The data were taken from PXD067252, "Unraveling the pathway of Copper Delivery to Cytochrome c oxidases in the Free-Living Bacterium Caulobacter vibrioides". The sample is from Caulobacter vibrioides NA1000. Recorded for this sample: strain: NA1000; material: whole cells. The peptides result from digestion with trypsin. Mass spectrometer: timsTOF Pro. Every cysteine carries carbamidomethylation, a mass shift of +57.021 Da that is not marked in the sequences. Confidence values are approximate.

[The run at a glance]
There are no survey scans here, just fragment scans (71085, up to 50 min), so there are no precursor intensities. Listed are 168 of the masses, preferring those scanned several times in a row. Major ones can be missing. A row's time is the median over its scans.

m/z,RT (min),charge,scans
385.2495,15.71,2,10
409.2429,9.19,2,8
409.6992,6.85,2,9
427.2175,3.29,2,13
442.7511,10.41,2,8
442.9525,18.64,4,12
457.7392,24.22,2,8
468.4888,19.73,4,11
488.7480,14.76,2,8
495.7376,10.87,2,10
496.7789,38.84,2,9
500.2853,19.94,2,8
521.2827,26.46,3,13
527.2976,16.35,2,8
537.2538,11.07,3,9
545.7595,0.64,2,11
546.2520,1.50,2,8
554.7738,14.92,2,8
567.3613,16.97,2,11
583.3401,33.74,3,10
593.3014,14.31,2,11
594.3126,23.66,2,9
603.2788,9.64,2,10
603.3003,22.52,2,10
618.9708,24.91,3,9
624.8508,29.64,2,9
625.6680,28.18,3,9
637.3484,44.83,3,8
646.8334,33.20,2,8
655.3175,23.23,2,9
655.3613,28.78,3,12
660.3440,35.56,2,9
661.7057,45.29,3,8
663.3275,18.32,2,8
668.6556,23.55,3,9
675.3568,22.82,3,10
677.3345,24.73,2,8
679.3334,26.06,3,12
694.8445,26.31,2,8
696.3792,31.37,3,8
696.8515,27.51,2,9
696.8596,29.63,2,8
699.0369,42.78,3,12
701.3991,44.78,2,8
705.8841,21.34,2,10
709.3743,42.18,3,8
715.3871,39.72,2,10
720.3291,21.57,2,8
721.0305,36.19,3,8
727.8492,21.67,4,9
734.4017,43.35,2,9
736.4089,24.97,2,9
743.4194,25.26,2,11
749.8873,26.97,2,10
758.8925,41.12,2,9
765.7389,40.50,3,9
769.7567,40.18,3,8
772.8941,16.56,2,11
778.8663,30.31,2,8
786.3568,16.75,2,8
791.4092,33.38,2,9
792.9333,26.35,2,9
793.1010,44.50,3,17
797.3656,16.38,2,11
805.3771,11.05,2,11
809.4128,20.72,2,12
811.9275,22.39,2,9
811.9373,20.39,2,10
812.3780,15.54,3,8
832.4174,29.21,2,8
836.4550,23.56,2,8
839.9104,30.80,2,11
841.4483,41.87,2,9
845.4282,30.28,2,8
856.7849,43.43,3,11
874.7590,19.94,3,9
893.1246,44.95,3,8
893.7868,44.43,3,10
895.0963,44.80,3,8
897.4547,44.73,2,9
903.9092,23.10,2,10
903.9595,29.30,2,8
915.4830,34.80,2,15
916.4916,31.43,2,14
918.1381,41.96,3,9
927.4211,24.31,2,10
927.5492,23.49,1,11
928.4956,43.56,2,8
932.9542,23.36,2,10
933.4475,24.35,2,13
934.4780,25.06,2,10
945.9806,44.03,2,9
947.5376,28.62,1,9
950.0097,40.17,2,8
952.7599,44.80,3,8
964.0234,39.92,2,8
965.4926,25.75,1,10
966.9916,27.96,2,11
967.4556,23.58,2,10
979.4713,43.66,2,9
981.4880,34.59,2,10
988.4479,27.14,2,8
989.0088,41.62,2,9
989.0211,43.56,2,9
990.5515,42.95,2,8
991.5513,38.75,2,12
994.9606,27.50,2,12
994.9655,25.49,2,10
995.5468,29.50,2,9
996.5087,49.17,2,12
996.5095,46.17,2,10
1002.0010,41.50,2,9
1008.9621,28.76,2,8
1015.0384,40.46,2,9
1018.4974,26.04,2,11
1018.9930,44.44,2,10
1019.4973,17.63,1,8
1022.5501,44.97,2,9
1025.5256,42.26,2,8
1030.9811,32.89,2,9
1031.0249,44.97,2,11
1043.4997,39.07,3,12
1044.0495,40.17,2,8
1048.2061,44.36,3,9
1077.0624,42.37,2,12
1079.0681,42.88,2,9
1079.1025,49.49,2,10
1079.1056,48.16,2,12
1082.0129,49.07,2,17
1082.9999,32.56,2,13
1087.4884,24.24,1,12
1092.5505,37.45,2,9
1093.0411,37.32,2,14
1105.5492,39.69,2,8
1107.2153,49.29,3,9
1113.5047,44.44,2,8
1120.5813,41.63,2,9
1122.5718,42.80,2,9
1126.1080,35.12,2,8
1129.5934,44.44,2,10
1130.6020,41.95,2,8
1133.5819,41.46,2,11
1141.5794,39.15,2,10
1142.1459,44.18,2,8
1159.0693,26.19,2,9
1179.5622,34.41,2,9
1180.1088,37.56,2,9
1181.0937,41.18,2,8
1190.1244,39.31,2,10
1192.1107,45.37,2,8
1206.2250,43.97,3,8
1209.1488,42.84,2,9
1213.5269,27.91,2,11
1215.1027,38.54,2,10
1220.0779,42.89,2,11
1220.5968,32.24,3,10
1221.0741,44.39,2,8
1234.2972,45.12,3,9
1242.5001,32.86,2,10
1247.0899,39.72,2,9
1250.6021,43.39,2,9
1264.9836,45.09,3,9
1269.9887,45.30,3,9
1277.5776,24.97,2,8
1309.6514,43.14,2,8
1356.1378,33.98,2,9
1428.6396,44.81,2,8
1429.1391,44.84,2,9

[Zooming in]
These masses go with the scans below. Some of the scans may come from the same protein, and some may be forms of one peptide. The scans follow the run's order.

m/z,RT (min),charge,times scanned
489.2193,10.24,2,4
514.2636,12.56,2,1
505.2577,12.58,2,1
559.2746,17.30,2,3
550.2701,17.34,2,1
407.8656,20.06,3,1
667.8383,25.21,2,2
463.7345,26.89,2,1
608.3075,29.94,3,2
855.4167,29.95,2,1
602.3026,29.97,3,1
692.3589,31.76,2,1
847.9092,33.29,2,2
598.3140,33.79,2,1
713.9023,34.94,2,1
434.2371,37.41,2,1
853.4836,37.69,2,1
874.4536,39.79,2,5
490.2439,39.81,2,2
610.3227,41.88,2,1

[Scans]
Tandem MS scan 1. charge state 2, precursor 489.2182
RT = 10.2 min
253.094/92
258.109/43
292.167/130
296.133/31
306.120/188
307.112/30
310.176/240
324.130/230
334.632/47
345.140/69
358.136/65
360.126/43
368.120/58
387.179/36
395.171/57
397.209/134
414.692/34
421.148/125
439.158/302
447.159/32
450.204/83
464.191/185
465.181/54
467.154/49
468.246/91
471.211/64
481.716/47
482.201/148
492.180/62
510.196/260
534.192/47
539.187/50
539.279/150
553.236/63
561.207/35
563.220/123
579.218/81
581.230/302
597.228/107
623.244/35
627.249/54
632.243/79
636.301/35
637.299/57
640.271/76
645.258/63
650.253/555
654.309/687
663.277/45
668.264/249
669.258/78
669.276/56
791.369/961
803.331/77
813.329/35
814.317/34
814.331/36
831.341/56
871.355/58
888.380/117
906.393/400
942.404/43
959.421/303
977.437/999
Annotated peaks: 310.176 = y2 +YK | 397.209 = y3 +S | 468.246 = y4 +A | 539.279 = y5 +A | 654.309 = y6 +D | 791.369 = y7 +H | 906.393 = y8 +D | 324.130 = b3 +ADH | 439.158 = b4 +D | 510.196 = b5 +A | 581.230 = b6 +A | 668.264 = b7 +S | 334.632 = b7 2+ | 292.167 = y2-H2O | 636.301 = y6-H2O | 387.179 = y7-H2O 2+ | 888.380 = y8-H2O | 306.120 = b3-H2O | 421.148 = b4-H2O | 492.180 = b5-H2O | 563.220 = b6-H2O | 650.253 = b7-H2O | 296.133 = a3 | 482.201 = a5 | 553.236 = a6 | 640.271 = a7 | 977.437 = prec | 253.094 = internal DH | 258.109 = internal DAA | 345.140 = internal DAAS | 368.120 = internal DHD | 395.171 = internal HDAA
Likeliest peptide: ADHDAASYK
Match confidence: 0.99
Close rivals: none
From: Glucose-6-phosphate 1-dehydrogenase (zwf, A0A0H3C940)

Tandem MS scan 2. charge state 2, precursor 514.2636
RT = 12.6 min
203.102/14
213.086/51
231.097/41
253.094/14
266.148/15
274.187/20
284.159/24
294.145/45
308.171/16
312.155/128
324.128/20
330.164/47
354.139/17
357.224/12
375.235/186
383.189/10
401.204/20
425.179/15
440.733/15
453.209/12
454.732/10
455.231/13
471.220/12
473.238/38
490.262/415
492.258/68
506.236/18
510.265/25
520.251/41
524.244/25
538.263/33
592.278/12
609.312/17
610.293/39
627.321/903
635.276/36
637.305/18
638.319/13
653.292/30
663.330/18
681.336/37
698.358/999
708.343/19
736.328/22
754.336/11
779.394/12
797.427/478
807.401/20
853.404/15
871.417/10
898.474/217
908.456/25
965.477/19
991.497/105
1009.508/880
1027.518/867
Annotated peaks: 274.187 = y2 +VR | 375.235 = y3 +T | 490.262 = y4 +D | 627.321 = y5 +H | 698.358 = y6 +A | 797.427 = y7 +V | 898.474 = y8 +T | 231.097 = b2 +ET | 330.164 = b3 +V | 401.204 = b4 +A | 538.263 = b5 +H | 653.292 = b6 +D | 754.336 = b7 +T | 853.404 = b8 +V | 357.224 = y3-H2O | 473.238 = y4-NH3 | 609.312 = y5-H2O | 610.293 = y5-NH3 | 681.336 = y6-NH3 | 440.733 = y8-H2O 2+ | 213.086 = b2-H2O | 312.155 = b3-H2O | 383.189 = b4-H2O | 520.251 = b5-H2O | 635.276 = b6-H2O | 736.328 = b7-H2O | 203.102 = a2 | 510.265 = a5 | 1027.518 = prec | 253.094 = internal HD | 308.171 = internal VAH | 324.128 = internal AHD | 354.139 = internal HDT | 425.179 = internal AHDT | 453.209 = internal HDTV
Likeliest peptide: ETVAHDTVR
Match confidence: 0.99
Close rivals: none
From: Glucose-6-phosphate 1-dehydrogenase (zwf, A0A0H3C940)

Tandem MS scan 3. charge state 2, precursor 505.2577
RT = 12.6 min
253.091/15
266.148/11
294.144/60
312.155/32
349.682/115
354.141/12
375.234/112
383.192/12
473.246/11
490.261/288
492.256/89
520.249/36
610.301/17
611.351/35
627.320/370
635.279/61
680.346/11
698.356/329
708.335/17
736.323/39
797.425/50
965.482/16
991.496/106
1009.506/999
Compared with scan 2, the neutral mass is about 18.01 Da lighter. Shared peaks include that scan's y3, y4, y5, y6 and y7. Moved by the same mass: that scan's b3 to 312.155, b4 to 383.192, b5 to 520.249, b6 to 635.279, b7 to 736.323.
Annotated peaks: 375.234 = y3 +TVR | 490.261 = y4 +D | 627.320 = y5 +H | 698.356 = y6 +A | 349.682 = y6 2+ | 797.425 = y7 +V | 312.155 = b3 +(pyro)-ETV | 383.192 = b4 +A | 520.249 = b5 +H | 635.279 = b6 +D | 736.323 = b7 +T | 680.346 = y6-H2O | 294.144 = b3-H2O | 492.256 = a5 | 1009.506 = prec | 253.091 = internal HD | 354.141 = internal HDT
Likeliest peptide: (pyro)-ETVAHDTVR
Match confidence: 0.60
Close rivals: something unlisted (0.40)
From: Glucose-6-phosphate 1-dehydrogenase (zwf, A0A0H3C940), if the peptide is right

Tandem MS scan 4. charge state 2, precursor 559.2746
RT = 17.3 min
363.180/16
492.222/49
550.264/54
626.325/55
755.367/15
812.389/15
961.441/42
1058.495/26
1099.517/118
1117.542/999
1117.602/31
Annotated peaks: 363.180 = y3 +GMR | 492.222 = y4 +E | 961.441 = y9 | 626.325 = b6 | 755.367 = b7 +E | 812.389 = b8 +G | 550.264 = prec-H2O 2+ | 1117.542 = prec
Likeliest peptide: RPGLSDEGMR
Match confidence: 0.90
Close rivals: none
From: Glucose-6-phosphate 1-dehydrogenase (zwf, A0A0H3C940)

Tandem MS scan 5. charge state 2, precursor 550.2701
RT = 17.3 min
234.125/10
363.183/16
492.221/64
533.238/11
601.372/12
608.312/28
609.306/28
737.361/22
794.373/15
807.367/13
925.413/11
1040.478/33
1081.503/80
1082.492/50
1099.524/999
Annotated peaks: none made
Likeliest peptide: none found

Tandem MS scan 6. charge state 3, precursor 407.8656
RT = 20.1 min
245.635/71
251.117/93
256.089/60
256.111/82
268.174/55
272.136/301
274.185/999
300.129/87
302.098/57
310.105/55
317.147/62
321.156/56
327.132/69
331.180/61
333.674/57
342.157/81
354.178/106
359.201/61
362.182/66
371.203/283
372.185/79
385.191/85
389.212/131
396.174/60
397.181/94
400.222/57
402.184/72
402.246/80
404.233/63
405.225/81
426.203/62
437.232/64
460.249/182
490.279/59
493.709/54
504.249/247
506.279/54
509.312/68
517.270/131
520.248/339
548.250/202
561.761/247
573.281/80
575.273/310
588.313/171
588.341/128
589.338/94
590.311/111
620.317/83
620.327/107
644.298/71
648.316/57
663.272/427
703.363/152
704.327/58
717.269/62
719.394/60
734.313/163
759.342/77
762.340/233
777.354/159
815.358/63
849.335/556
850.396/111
Annotated peaks: 274.185 = y2 +VR | 389.212 = y3 +D | 460.249 = y4 +A | 575.273 = y5 +D | 704.327 = y6 +E | 426.203 = y7 2+ +F | 504.249 = y8 2+ +R | 561.761 = y9 2+ +D | 371.203 = b3 +VDR | 762.340 = b6 +FED | 372.185 = y3-NH3 | 354.178 = b3-NH3 | 815.358 = b7-H2O | 402.184 = prec-NH3 3+ | 302.098 = internal DAD
Likeliest peptide: VDRFEDADVR
Match confidence: 0.99
Close rivals: none
From: Rod shape-determining protein MreD (CCNA_01614, A0A0H3C8E0)

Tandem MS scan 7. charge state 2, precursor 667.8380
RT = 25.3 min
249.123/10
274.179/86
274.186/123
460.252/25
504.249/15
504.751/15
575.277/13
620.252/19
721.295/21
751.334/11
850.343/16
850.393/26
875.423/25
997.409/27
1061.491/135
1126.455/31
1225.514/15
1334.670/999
Against scan 6, this peptide measures about 113.09 Da heavier. The peaks in common include scan 6's y2, y4, y5 and y8 2+. Shifted by that mass: that scan's b6 to 875.423 (b7 here).
Annotated peaks: 274.186 = y2 +VR | 460.252 = y4 +AD | 575.277 = y5 +D | 504.249 = y8 2+ +RFE | 875.423 = b7 | 1061.491 = b9 +AD | 1334.670 = prec | 504.751 = y8 2+ iso1
Likeliest peptide: LVDRFEDADVR
Match confidence: 0.90
Close rivals: none
From: Rod shape-determining protein MreD (CCNA_01614, A0A0H3C8E0)

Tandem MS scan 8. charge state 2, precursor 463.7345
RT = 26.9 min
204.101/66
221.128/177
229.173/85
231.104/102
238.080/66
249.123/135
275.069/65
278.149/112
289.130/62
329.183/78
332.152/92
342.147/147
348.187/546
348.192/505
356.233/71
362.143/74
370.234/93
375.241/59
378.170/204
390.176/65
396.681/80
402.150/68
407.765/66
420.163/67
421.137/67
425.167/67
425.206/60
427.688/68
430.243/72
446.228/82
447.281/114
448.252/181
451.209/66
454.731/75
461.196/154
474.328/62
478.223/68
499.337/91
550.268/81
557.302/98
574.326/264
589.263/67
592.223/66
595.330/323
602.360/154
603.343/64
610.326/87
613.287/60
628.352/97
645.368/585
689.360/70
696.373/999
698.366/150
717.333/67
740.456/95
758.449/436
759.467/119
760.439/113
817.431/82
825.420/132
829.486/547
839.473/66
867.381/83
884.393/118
Annotated peaks: 278.149 = y2 +MK | 448.252 = y4 +VA | 595.330 = y5 +F | 696.373 = y6 +T | 825.420 = y7 +E | 332.152 = b3 +TET | 461.196 = b4-H2O | 454.731 = prec-H2O 2+ | 348.192 = internal TFV
Likeliest peptide: TETFVAMK
Match confidence: 0.99
Close rivals: none
From: Glucose-6-phosphate 1-dehydrogenase (zwf, A0A0H3C940)

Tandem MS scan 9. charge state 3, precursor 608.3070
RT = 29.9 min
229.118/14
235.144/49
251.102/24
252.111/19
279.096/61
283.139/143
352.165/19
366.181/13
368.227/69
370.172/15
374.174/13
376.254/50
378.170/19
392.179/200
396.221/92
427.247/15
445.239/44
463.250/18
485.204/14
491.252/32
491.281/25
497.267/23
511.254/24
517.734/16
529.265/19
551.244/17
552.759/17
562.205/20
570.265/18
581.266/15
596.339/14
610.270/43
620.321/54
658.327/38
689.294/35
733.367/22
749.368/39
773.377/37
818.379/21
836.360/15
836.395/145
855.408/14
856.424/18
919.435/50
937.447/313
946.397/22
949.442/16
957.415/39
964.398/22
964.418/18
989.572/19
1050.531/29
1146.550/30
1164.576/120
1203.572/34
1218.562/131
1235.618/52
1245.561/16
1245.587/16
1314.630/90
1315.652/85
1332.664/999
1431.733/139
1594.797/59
Annotated peaks: 376.254 = y3 +TKK | 491.281 = y4 +D | 620.321 = y5 +E | 749.368 = y6 +E | 836.395 = y7 +S | 937.447 = y8 +T | 1050.531 = y9 +I | 1164.576 = y10 +N | 1235.618 = y11 +A | 1332.664 = y12 +P | 1431.733 = y13 +V | 1594.797 = y14 +Y | 855.408 = y15 2+ +D | 229.118 = b2 +LD | 392.179 = b3 +Y | 491.252 = b4 +V | 773.377 = b7 +PAN | 1203.572 = b11 | 366.181 = y6-H2O 2+ | 818.379 = y7-H2O | 919.435 = y8-H2O | 1146.550 = y10-H2O | 1218.562 = y11-NH3 | 1315.652 = y12-NH3 | 658.327 = y12-NH3 2+ | 374.174 = b3-H2O | 1314.630 = b12-H2O | 251.102 = internal DY-CO | 279.096 = internal DY | 283.139 = internal PAN | 396.221 = internal PANI
Likeliest peptide: LDYVPANITSEEDTKK
Match confidence: 0.99
Close rivals: none
From: Glucose-6-phosphate 1-dehydrogenase (zwf, A0A0H3C940)

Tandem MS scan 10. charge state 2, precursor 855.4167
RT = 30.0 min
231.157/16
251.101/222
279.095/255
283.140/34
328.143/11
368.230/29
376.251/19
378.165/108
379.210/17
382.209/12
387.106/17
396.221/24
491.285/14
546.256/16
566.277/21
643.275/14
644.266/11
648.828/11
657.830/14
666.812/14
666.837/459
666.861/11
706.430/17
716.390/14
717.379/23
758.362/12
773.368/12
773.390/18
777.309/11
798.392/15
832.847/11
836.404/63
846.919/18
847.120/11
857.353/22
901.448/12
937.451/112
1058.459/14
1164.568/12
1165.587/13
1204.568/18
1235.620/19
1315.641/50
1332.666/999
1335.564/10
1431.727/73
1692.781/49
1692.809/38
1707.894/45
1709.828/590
Relative to scan 9, the neutral mass is about 113.08 Da lighter. Shared peaks include that scan's y3, y4, y7, y8, y10, y11, y12 and y13. Shifted by that mass: scan 9's b3 to 279.095 (b2 here), b4 to 378.165 (b3 here).
Annotated peaks: 376.251 = y3 +TKK | 491.285 = y4 +D | 836.404 = y7 +SEE | 937.451 = y8 +T | 1164.568 = y10 +NI | 1235.620 = y11 +A | 1332.666 = y12 +P | 666.837 = y12 2+ | 1431.727 = y13 +V | 279.095 = b2 +DY | 378.165 = b3 +V | 546.256 = b5 +PA | 773.390 = b7 +NI | 1315.641 = y12-NH3 | 657.830 = y12-H2O 2+ | 643.275 = b6-NH3 | 773.368 = b14-H2O 2+ | 251.101 = a2 | 1709.828 = prec | 283.140 = internal PAN | 382.209 = internal VPAN
Likeliest peptide: DYVPANITSEEDTKK
Match confidence: 0.99
Close rivals: none
From: Glucose-6-phosphate 1-dehydrogenase (zwf, A0A0H3C940)

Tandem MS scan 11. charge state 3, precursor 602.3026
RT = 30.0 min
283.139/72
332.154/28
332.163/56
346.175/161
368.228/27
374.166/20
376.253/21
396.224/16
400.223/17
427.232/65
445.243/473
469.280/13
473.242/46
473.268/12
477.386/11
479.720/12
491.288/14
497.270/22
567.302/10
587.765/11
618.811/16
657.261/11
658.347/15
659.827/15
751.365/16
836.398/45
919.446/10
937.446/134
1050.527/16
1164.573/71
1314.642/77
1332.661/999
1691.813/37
Compared with scan 9, this peptide measures about 18.01 Da lighter. Shared peaks include that scan's y3, y4, y7, y8, y9, y10 and y12. Moved by the same mass: scan 9's b3 to 374.166, b4 to 473.242.
Annotated peaks: 376.253 = y3 +TKK | 491.288 = y4 +D | 836.398 = y7 +SEE | 937.446 = y8 +T | 1050.527 = y9 +I | 1164.573 = y10 +N | 1332.661 = y12 +PA | 1691.813 = y15 +D(-h2o)YV | 374.166 = b3 +LD(-h2o)Y | 473.242 = b4 +V | 1314.642 = b12 | 473.268 = y4-H2O | 919.446 = y8-H2O | 346.175 = a3 | 445.243 = a4 | 283.139 = internal PAN | 396.224 = internal PANI | 497.270 = internal PANIT
Likeliest peptide: LD(-h2o)YVPANITSEEDTKK
Match confidence: 0.85
Close rivals: something unlisted (0.15)
From: Glucose-6-phosphate 1-dehydrogenase (zwf, A0A0H3C940)

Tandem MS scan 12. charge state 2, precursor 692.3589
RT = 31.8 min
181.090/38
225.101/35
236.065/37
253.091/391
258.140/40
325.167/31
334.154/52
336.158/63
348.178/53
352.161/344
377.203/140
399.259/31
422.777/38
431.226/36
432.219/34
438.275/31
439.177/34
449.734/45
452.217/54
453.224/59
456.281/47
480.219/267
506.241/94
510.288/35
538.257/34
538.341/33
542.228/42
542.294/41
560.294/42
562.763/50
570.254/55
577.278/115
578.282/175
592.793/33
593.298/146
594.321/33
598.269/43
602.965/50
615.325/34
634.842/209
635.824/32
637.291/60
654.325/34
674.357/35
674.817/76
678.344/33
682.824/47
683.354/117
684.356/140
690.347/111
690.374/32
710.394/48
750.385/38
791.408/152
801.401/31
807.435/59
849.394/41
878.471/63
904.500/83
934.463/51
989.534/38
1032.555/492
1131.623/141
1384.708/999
Annotated peaks: 377.203 = y3 +TEK | 506.241 = y4 +E | 577.278 = y5 +A | 690.374 = y6 +I | 791.408 = y7 +T | 904.500 = y8 +I | 1032.555 = y9 +Q | 1131.623 = y10 +V | 634.842 = y11 2+ +H | 253.091 = b2 +DH | 352.161 = b3 +V | 480.219 = b4 +Q | 593.298 = b5 +I | 807.435 = b7 +TI | 878.471 = b8 +A | 258.140 = y2-H2O | 334.154 = b3-H2O | 431.226 = b8-NH3 2+ | 225.101 = a2 | 683.354 = prec-H2O 2+ | 399.259 = internal ITIA | 456.281 = internal QITI
Likeliest peptide: DHVQITIAETEK
Match confidence: 0.99
Close rivals: none
From: Glucose-6-phosphate 1-dehydrogenase (zwf, A0A0H3C940)

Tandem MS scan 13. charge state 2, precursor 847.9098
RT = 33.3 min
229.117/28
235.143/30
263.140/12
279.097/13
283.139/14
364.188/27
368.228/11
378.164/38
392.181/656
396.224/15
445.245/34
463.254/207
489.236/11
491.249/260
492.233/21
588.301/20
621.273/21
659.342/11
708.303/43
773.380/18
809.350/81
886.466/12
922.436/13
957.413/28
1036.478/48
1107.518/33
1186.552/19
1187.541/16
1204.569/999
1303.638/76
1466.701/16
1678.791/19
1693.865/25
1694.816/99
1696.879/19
Against scan 9, this peptide measures about 128.09 Da lighter. The peaks in common include scan 9's b2, b3, b4 and b7. Moved by the same mass: scan 9's y5 to 492.233 (y4 here), y6 to 621.273 (y5 here), y7 to 708.303 (y6 here), y8 to 809.350 (y7 here), y9 to 922.436 (y8 here).
Annotated peaks: 492.233 = y4 | 621.273 = y5 +E | 708.303 = y6 +S | 809.350 = y7 +T | 922.436 = y8 +I | 1036.478 = y9 +N | 1107.518 = y10 +A | 1204.569 = y11 +P | 1303.638 = y12 +V | 1466.701 = y13 +Y | 229.117 = b2 +LD | 392.181 = b3 +Y | 491.249 = b4 +V | 588.301 = b5 +P | 659.342 = b6 +A | 773.380 = b7 +N | 886.466 = b8 +I | 1187.541 = y11-NH3 | 1186.552 = b11-NH3 | 364.188 = a3 | 463.254 = a4 | 1694.816 = prec | 235.143 = internal YV-CO | 263.140 = internal YV | 279.097 = internal DY | 283.139 = internal PAN | 378.164 = internal DYV | 396.224 = internal PANI
Likeliest peptide: LDYVPANITSEEDTK
Match confidence: 0.99
Close rivals: none
From: Glucose-6-phosphate 1-dehydrogenase (zwf, A0A0H3C940)

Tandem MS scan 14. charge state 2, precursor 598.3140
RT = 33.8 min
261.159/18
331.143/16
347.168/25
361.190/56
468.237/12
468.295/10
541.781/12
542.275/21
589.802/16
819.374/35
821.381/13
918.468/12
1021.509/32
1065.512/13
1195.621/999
Annotated peaks: 347.168 = y3 +GDR | 361.190 = y6 2+ +AFR | 468.237 = y8 2+ +VD | 261.159 = b2 +LF | 1021.509 = b9 | 819.374 = y7-NH3 | 1065.512 = y9-NH3 | 589.802 = prec-NH3 2+ | 1195.621 = prec
Likeliest peptide: LFVDAFRGDR
Match confidence: 0.99
Close rivals: none
From: Glucose-6-phosphate 1-dehydrogenase (zwf, A0A0H3C940)

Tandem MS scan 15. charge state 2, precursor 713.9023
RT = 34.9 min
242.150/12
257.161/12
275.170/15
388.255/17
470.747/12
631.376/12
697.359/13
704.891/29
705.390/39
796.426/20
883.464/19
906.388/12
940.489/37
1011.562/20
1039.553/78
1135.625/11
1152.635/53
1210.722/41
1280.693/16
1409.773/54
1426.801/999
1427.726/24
Annotated peaks: 275.170 = y2 +QK | 388.255 = y3 +I | 631.376 = y6 +SGV | 1210.722 = y11 | 697.359 = b6 | 796.426 = b7 +V | 883.464 = b8 +S | 940.489 = b9 +G | 470.747 = b9 2+ | 1039.553 = b10 +V | 1152.635 = b11 +I | 1280.693 = b12 +Q | 257.161 = y2-H2O | 1011.562 = a10 | 704.891 = prec-H2O 2+ | 705.390 = prec-NH3 2+ | 1426.801 = prec
Likeliest peptide: SEVRPQVSGVIQK
Match confidence: 0.99
Close rivals: none
From: Periplasmic multidrug efflux lipoprotein (CCNA_00851, A0A0H3C5Q7)

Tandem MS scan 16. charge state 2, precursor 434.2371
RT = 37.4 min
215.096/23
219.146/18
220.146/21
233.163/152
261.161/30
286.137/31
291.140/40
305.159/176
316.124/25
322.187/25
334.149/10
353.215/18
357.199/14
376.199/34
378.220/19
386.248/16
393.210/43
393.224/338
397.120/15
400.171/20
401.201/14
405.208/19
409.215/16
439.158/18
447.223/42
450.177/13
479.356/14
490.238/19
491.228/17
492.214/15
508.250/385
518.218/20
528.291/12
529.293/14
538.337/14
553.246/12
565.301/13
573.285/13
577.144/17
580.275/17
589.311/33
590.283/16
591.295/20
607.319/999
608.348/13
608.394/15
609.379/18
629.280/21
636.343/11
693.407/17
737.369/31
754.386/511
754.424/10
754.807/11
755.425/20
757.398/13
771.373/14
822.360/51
Annotated peaks: 322.187 = y2 +FR | 393.224 = y3 +A | 508.250 = y4 +D | 607.319 = y5 +V | 754.386 = y6 +F | 261.161 = b2 +LF | 305.159 = y2-NH3 | 376.199 = y3-NH3 | 490.238 = y4-H2O | 491.228 = y4-NH3 | 589.311 = y5-H2O | 233.163 = a2 | 286.137 = internal VDA
Likeliest peptide: LFVDAFR
Match confidence: 0.99
Close rivals: none
From: Glucose-6-phosphate 1-dehydrogenase (zwf, A0A0H3C940)

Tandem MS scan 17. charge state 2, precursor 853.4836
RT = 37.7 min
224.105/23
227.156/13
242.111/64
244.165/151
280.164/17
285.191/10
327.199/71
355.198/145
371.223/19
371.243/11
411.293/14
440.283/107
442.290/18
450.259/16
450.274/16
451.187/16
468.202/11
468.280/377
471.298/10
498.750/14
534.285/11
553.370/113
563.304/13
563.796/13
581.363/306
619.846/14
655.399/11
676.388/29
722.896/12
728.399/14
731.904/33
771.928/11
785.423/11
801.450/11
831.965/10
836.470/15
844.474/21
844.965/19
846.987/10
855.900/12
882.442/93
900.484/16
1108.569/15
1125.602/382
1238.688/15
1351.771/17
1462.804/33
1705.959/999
Annotated peaks: 244.165 = y2 +PK | 728.399 = y6 | 900.484 = y8 +TA | 1125.602 = y10 +PQ | 563.304 = y10 2+ | 1238.688 = y11 +I | 619.846 = y11 2+ | 1351.771 = y12 +L | 676.388 = y12 2+ | 242.111 = b3 +PSG | 355.198 = b4 +I | 468.280 = b5 +L | 581.363 = b6 +I | 1462.804 = b14 | 731.904 = b14 2+ | 1108.569 = y10-NH3 | 224.105 = b3-H2O | 450.274 = b5-H2O | 722.896 = b14-H2O 2+ | 771.928 = b15-NH3 2+ | 440.283 = a5 | 553.370 = a6 | 844.474 = prec-H2O 2+ | 844.965 = prec-NH3 2+ | 1705.959 = prec
Likeliest peptide: PSGILIPQTAVNRDPK
Match confidence: 0.90
Close rivals: none
From: Periplasmic multidrug efflux lipoprotein (CCNA_00851, A0A0H3C5Q7)

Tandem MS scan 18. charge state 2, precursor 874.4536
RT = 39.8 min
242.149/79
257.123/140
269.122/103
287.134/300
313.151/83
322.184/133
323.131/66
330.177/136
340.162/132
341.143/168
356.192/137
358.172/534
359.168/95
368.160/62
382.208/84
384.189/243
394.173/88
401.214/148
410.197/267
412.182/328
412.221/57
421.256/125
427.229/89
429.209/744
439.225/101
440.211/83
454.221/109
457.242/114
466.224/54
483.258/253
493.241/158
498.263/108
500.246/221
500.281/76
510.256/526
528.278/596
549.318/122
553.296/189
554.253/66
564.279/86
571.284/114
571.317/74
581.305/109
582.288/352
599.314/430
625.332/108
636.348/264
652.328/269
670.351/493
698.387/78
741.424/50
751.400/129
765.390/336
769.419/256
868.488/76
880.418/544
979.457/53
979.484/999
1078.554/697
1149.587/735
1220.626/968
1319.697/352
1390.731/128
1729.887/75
Annotated peaks: 322.184 = y2 +FR | 421.256 = y3 +V | 549.318 = y4 +Q | 636.348 = y5 +S | 765.390 = y6 +E | 880.418 = y7 +D | 979.484 = y8 +V | 1078.554 = y9 +V | 1149.587 = y10 +A | 1220.626 = y11 +A | 1319.697 = y12 +V | 1390.731 = y13 +A | 287.134 = b3 +ATN | 358.172 = b4 +A | 429.209 = b5 +A | 528.278 = b6 +V | 599.314 = b7 +A | 670.351 = b8 +A | 769.419 = b9 +V | 868.488 = b10 +V | 269.122 = b3-H2O | 340.162 = b4-H2O | 341.143 = b4-NH3 | 412.182 = b5-NH3 | 581.305 = b7-H2O | 582.288 = b7-NH3 | 330.177 = a4 | 401.214 = a5 | 500.281 = a6 | 571.317 = a7 | 741.424 = a9 | 242.149 = internal AAV | 257.123 = internal NAA | 356.192 = internal NAAV
Likeliest peptide: ATNAAVAAVVDESQVFR
Match confidence: 0.99
Close rivals: none
From: Glucose-6-phosphate 1-dehydrogenase (zwf, A0A0H3C940)

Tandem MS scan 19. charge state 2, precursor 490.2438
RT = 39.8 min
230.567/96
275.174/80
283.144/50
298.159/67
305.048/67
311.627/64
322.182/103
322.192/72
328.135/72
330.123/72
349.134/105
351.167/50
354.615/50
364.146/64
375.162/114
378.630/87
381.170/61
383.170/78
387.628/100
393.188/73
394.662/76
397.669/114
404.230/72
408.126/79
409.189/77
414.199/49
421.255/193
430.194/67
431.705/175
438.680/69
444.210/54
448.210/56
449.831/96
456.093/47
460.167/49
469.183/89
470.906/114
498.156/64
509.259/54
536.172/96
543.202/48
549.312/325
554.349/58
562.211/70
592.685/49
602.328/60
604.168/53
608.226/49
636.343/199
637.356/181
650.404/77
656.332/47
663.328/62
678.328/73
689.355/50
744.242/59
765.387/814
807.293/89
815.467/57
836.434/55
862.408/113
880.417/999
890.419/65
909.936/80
Against scan 18, the neutral mass is about 768.42 Da lighter. Recurring here: that scan's y2, y3, y4, y5, y6 and y7.
Annotated peaks: 322.192 = y2 +FR | 421.255 = y3 +V | 549.312 = y4 +Q | 636.343 = y5 +S | 765.387 = y6 +E | 880.417 = y7 +D | 404.230 = y3-NH3 | 862.408 = y7-H2O | 431.705 = y7-H2O 2+ | 444.210 = internal ESQV | 460.167 = internal DESQ
Likeliest peptide: VDESQVFR
Match confidence: 0.99
Close rivals: none
From: Glucose-6-phosphate 1-dehydrogenase (zwf, A0A0H3C940)

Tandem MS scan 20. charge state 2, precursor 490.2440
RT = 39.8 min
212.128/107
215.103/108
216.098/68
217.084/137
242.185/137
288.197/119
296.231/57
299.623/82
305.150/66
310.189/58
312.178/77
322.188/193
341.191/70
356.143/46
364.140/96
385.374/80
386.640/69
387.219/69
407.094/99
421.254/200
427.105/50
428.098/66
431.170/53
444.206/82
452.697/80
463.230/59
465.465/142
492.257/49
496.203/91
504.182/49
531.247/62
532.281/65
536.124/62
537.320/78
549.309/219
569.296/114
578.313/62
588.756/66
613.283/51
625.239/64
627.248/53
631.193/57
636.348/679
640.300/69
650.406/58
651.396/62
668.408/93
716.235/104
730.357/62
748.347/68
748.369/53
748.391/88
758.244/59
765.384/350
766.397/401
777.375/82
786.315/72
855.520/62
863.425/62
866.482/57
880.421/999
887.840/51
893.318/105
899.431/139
The same precursor as scan 19 and at about the same time. Recurring here: scan 19's y2, y3, y4, y5, y6 and y7.
Annotated peaks: 322.188 = y2 +FR | 421.254 = y3 +V | 549.309 = y4 +Q | 636.348 = y5 +S | 765.384 = y6 +E | 880.421 = y7 +D | 215.103 = b2 +VD | 431.170 = b4 +ES | 532.281 = y4-NH3 | 748.369 = y6-NH3 | 640.300 = b6-H2O | 216.098 = internal SQ | 217.084 = internal ES | 444.206 = internal ESQV
Likeliest peptide: VDESQVFR
Match confidence: 0.99
Close rivals: none
From: Glucose-6-phosphate 1-dehydrogenase (zwf, A0A0H3C940)

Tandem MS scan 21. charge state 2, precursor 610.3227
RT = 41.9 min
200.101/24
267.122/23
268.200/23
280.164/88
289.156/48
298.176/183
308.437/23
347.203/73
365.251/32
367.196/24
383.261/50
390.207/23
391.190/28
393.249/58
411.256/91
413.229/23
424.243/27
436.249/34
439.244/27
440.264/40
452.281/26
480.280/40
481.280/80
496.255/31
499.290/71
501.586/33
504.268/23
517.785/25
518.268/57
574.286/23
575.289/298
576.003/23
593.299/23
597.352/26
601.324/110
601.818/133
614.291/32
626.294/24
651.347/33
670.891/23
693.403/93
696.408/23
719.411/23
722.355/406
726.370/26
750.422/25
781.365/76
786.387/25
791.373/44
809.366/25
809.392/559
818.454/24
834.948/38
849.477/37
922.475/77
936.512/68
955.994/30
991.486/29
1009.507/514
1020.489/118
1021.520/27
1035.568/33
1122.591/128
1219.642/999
Annotated peaks: 390.207 = y4 | 518.268 = y5 +Q | 575.289 = y6 +G | 722.355 = y7 +F | 809.392 = y8 +S | 922.475 = y9 +L | 1009.507 = y10 +S | 1122.591 = y11 +L | 298.176 = b3 +PLS | 411.256 = b4 +L | 791.373 = y8-H2O | 991.486 = y10-H2O | 496.255 = y10-H2O 2+ | 280.164 = b3-H2O | 393.249 = b4-H2O | 480.280 = b5-H2O | 601.324 = prec-H2O 2+ | 601.818 = prec-NH3 2+ | 1219.642 = prec
Likeliest peptide: PLSLSFGQTGGR
Match confidence: 0.99
Close rivals: none
From: Glucose-6-phosphate 1-dehydrogenase (zwf, A0A0H3C940)

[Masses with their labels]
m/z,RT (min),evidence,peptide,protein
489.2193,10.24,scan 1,ADHDAASYK,zwf
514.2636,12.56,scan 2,ETVAHDTVR,zwf
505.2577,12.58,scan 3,(pyro)-ETVAHDTVR (uncertain),"zwf, if the peptide is right"
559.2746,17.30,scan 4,RPGLSDEGMR,zwf
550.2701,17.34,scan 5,unknown,-
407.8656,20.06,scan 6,VDRFEDADVR,Rod shape-determining protein MreD (A0A0H3C8E0)
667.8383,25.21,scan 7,LVDRFEDADVR,Rod shape-determining protein MreD (A0A0H3C8E0)
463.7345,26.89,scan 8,TETFVAMK,zwf
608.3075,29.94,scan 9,LDYVPANITSEEDTKK,zwf
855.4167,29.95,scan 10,DYVPANITSEEDTKK,zwf
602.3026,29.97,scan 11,LD(-h2o)YVPANITSEEDTKK,zwf
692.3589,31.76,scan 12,DHVQITIAETEK,zwf
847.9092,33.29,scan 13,LDYVPANITSEEDTK,zwf
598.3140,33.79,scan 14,LFVDAFRGDR,zwf
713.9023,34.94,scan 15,SEVRPQVSGVIQK,Periplasmic multidrug efflux lipoprotein (A0A0H3C5Q7)
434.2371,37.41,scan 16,LFVDAFR,zwf
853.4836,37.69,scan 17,PSGILIPQTAVNRDPK,Periplasmic multidrug efflux lipoprotein (A0A0H3C5Q7)
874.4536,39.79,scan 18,ATNAAVAAVVDESQVFR,zwf
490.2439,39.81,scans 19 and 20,VDESQVFR,zwf
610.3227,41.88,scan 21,PLSLSFGQTGGR,zwf

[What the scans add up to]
- Scans 1, 2, 4, 8, 9, 10, 11, 12, 13, 14, 16, 18, 19, 20 and 21: 13 peptides of Glucose-6-phosphate 1-dehydrogenase (zwf, A0A0H3C940). These scans cover residues 54-62, 87-102, 158-174, 207-218, 277-285, 311-318, 389-398, 403-414 and 422-431 of its 487 residues. Scan 3 may belong here too.
- Scans 6 and 7: 2 peptides of Rod shape-determining protein MreD (CCNA_01614, A0A0H3C8E0). These scans cover residues 159-169 of its 171 residues.
- Scans 15 and 17: 2 peptides of Periplasmic multidrug efflux lipoprotein (CCNA_00851, A0A0H3C5Q7). These scans cover residues 68-80 and 304-319 of its 388 residues.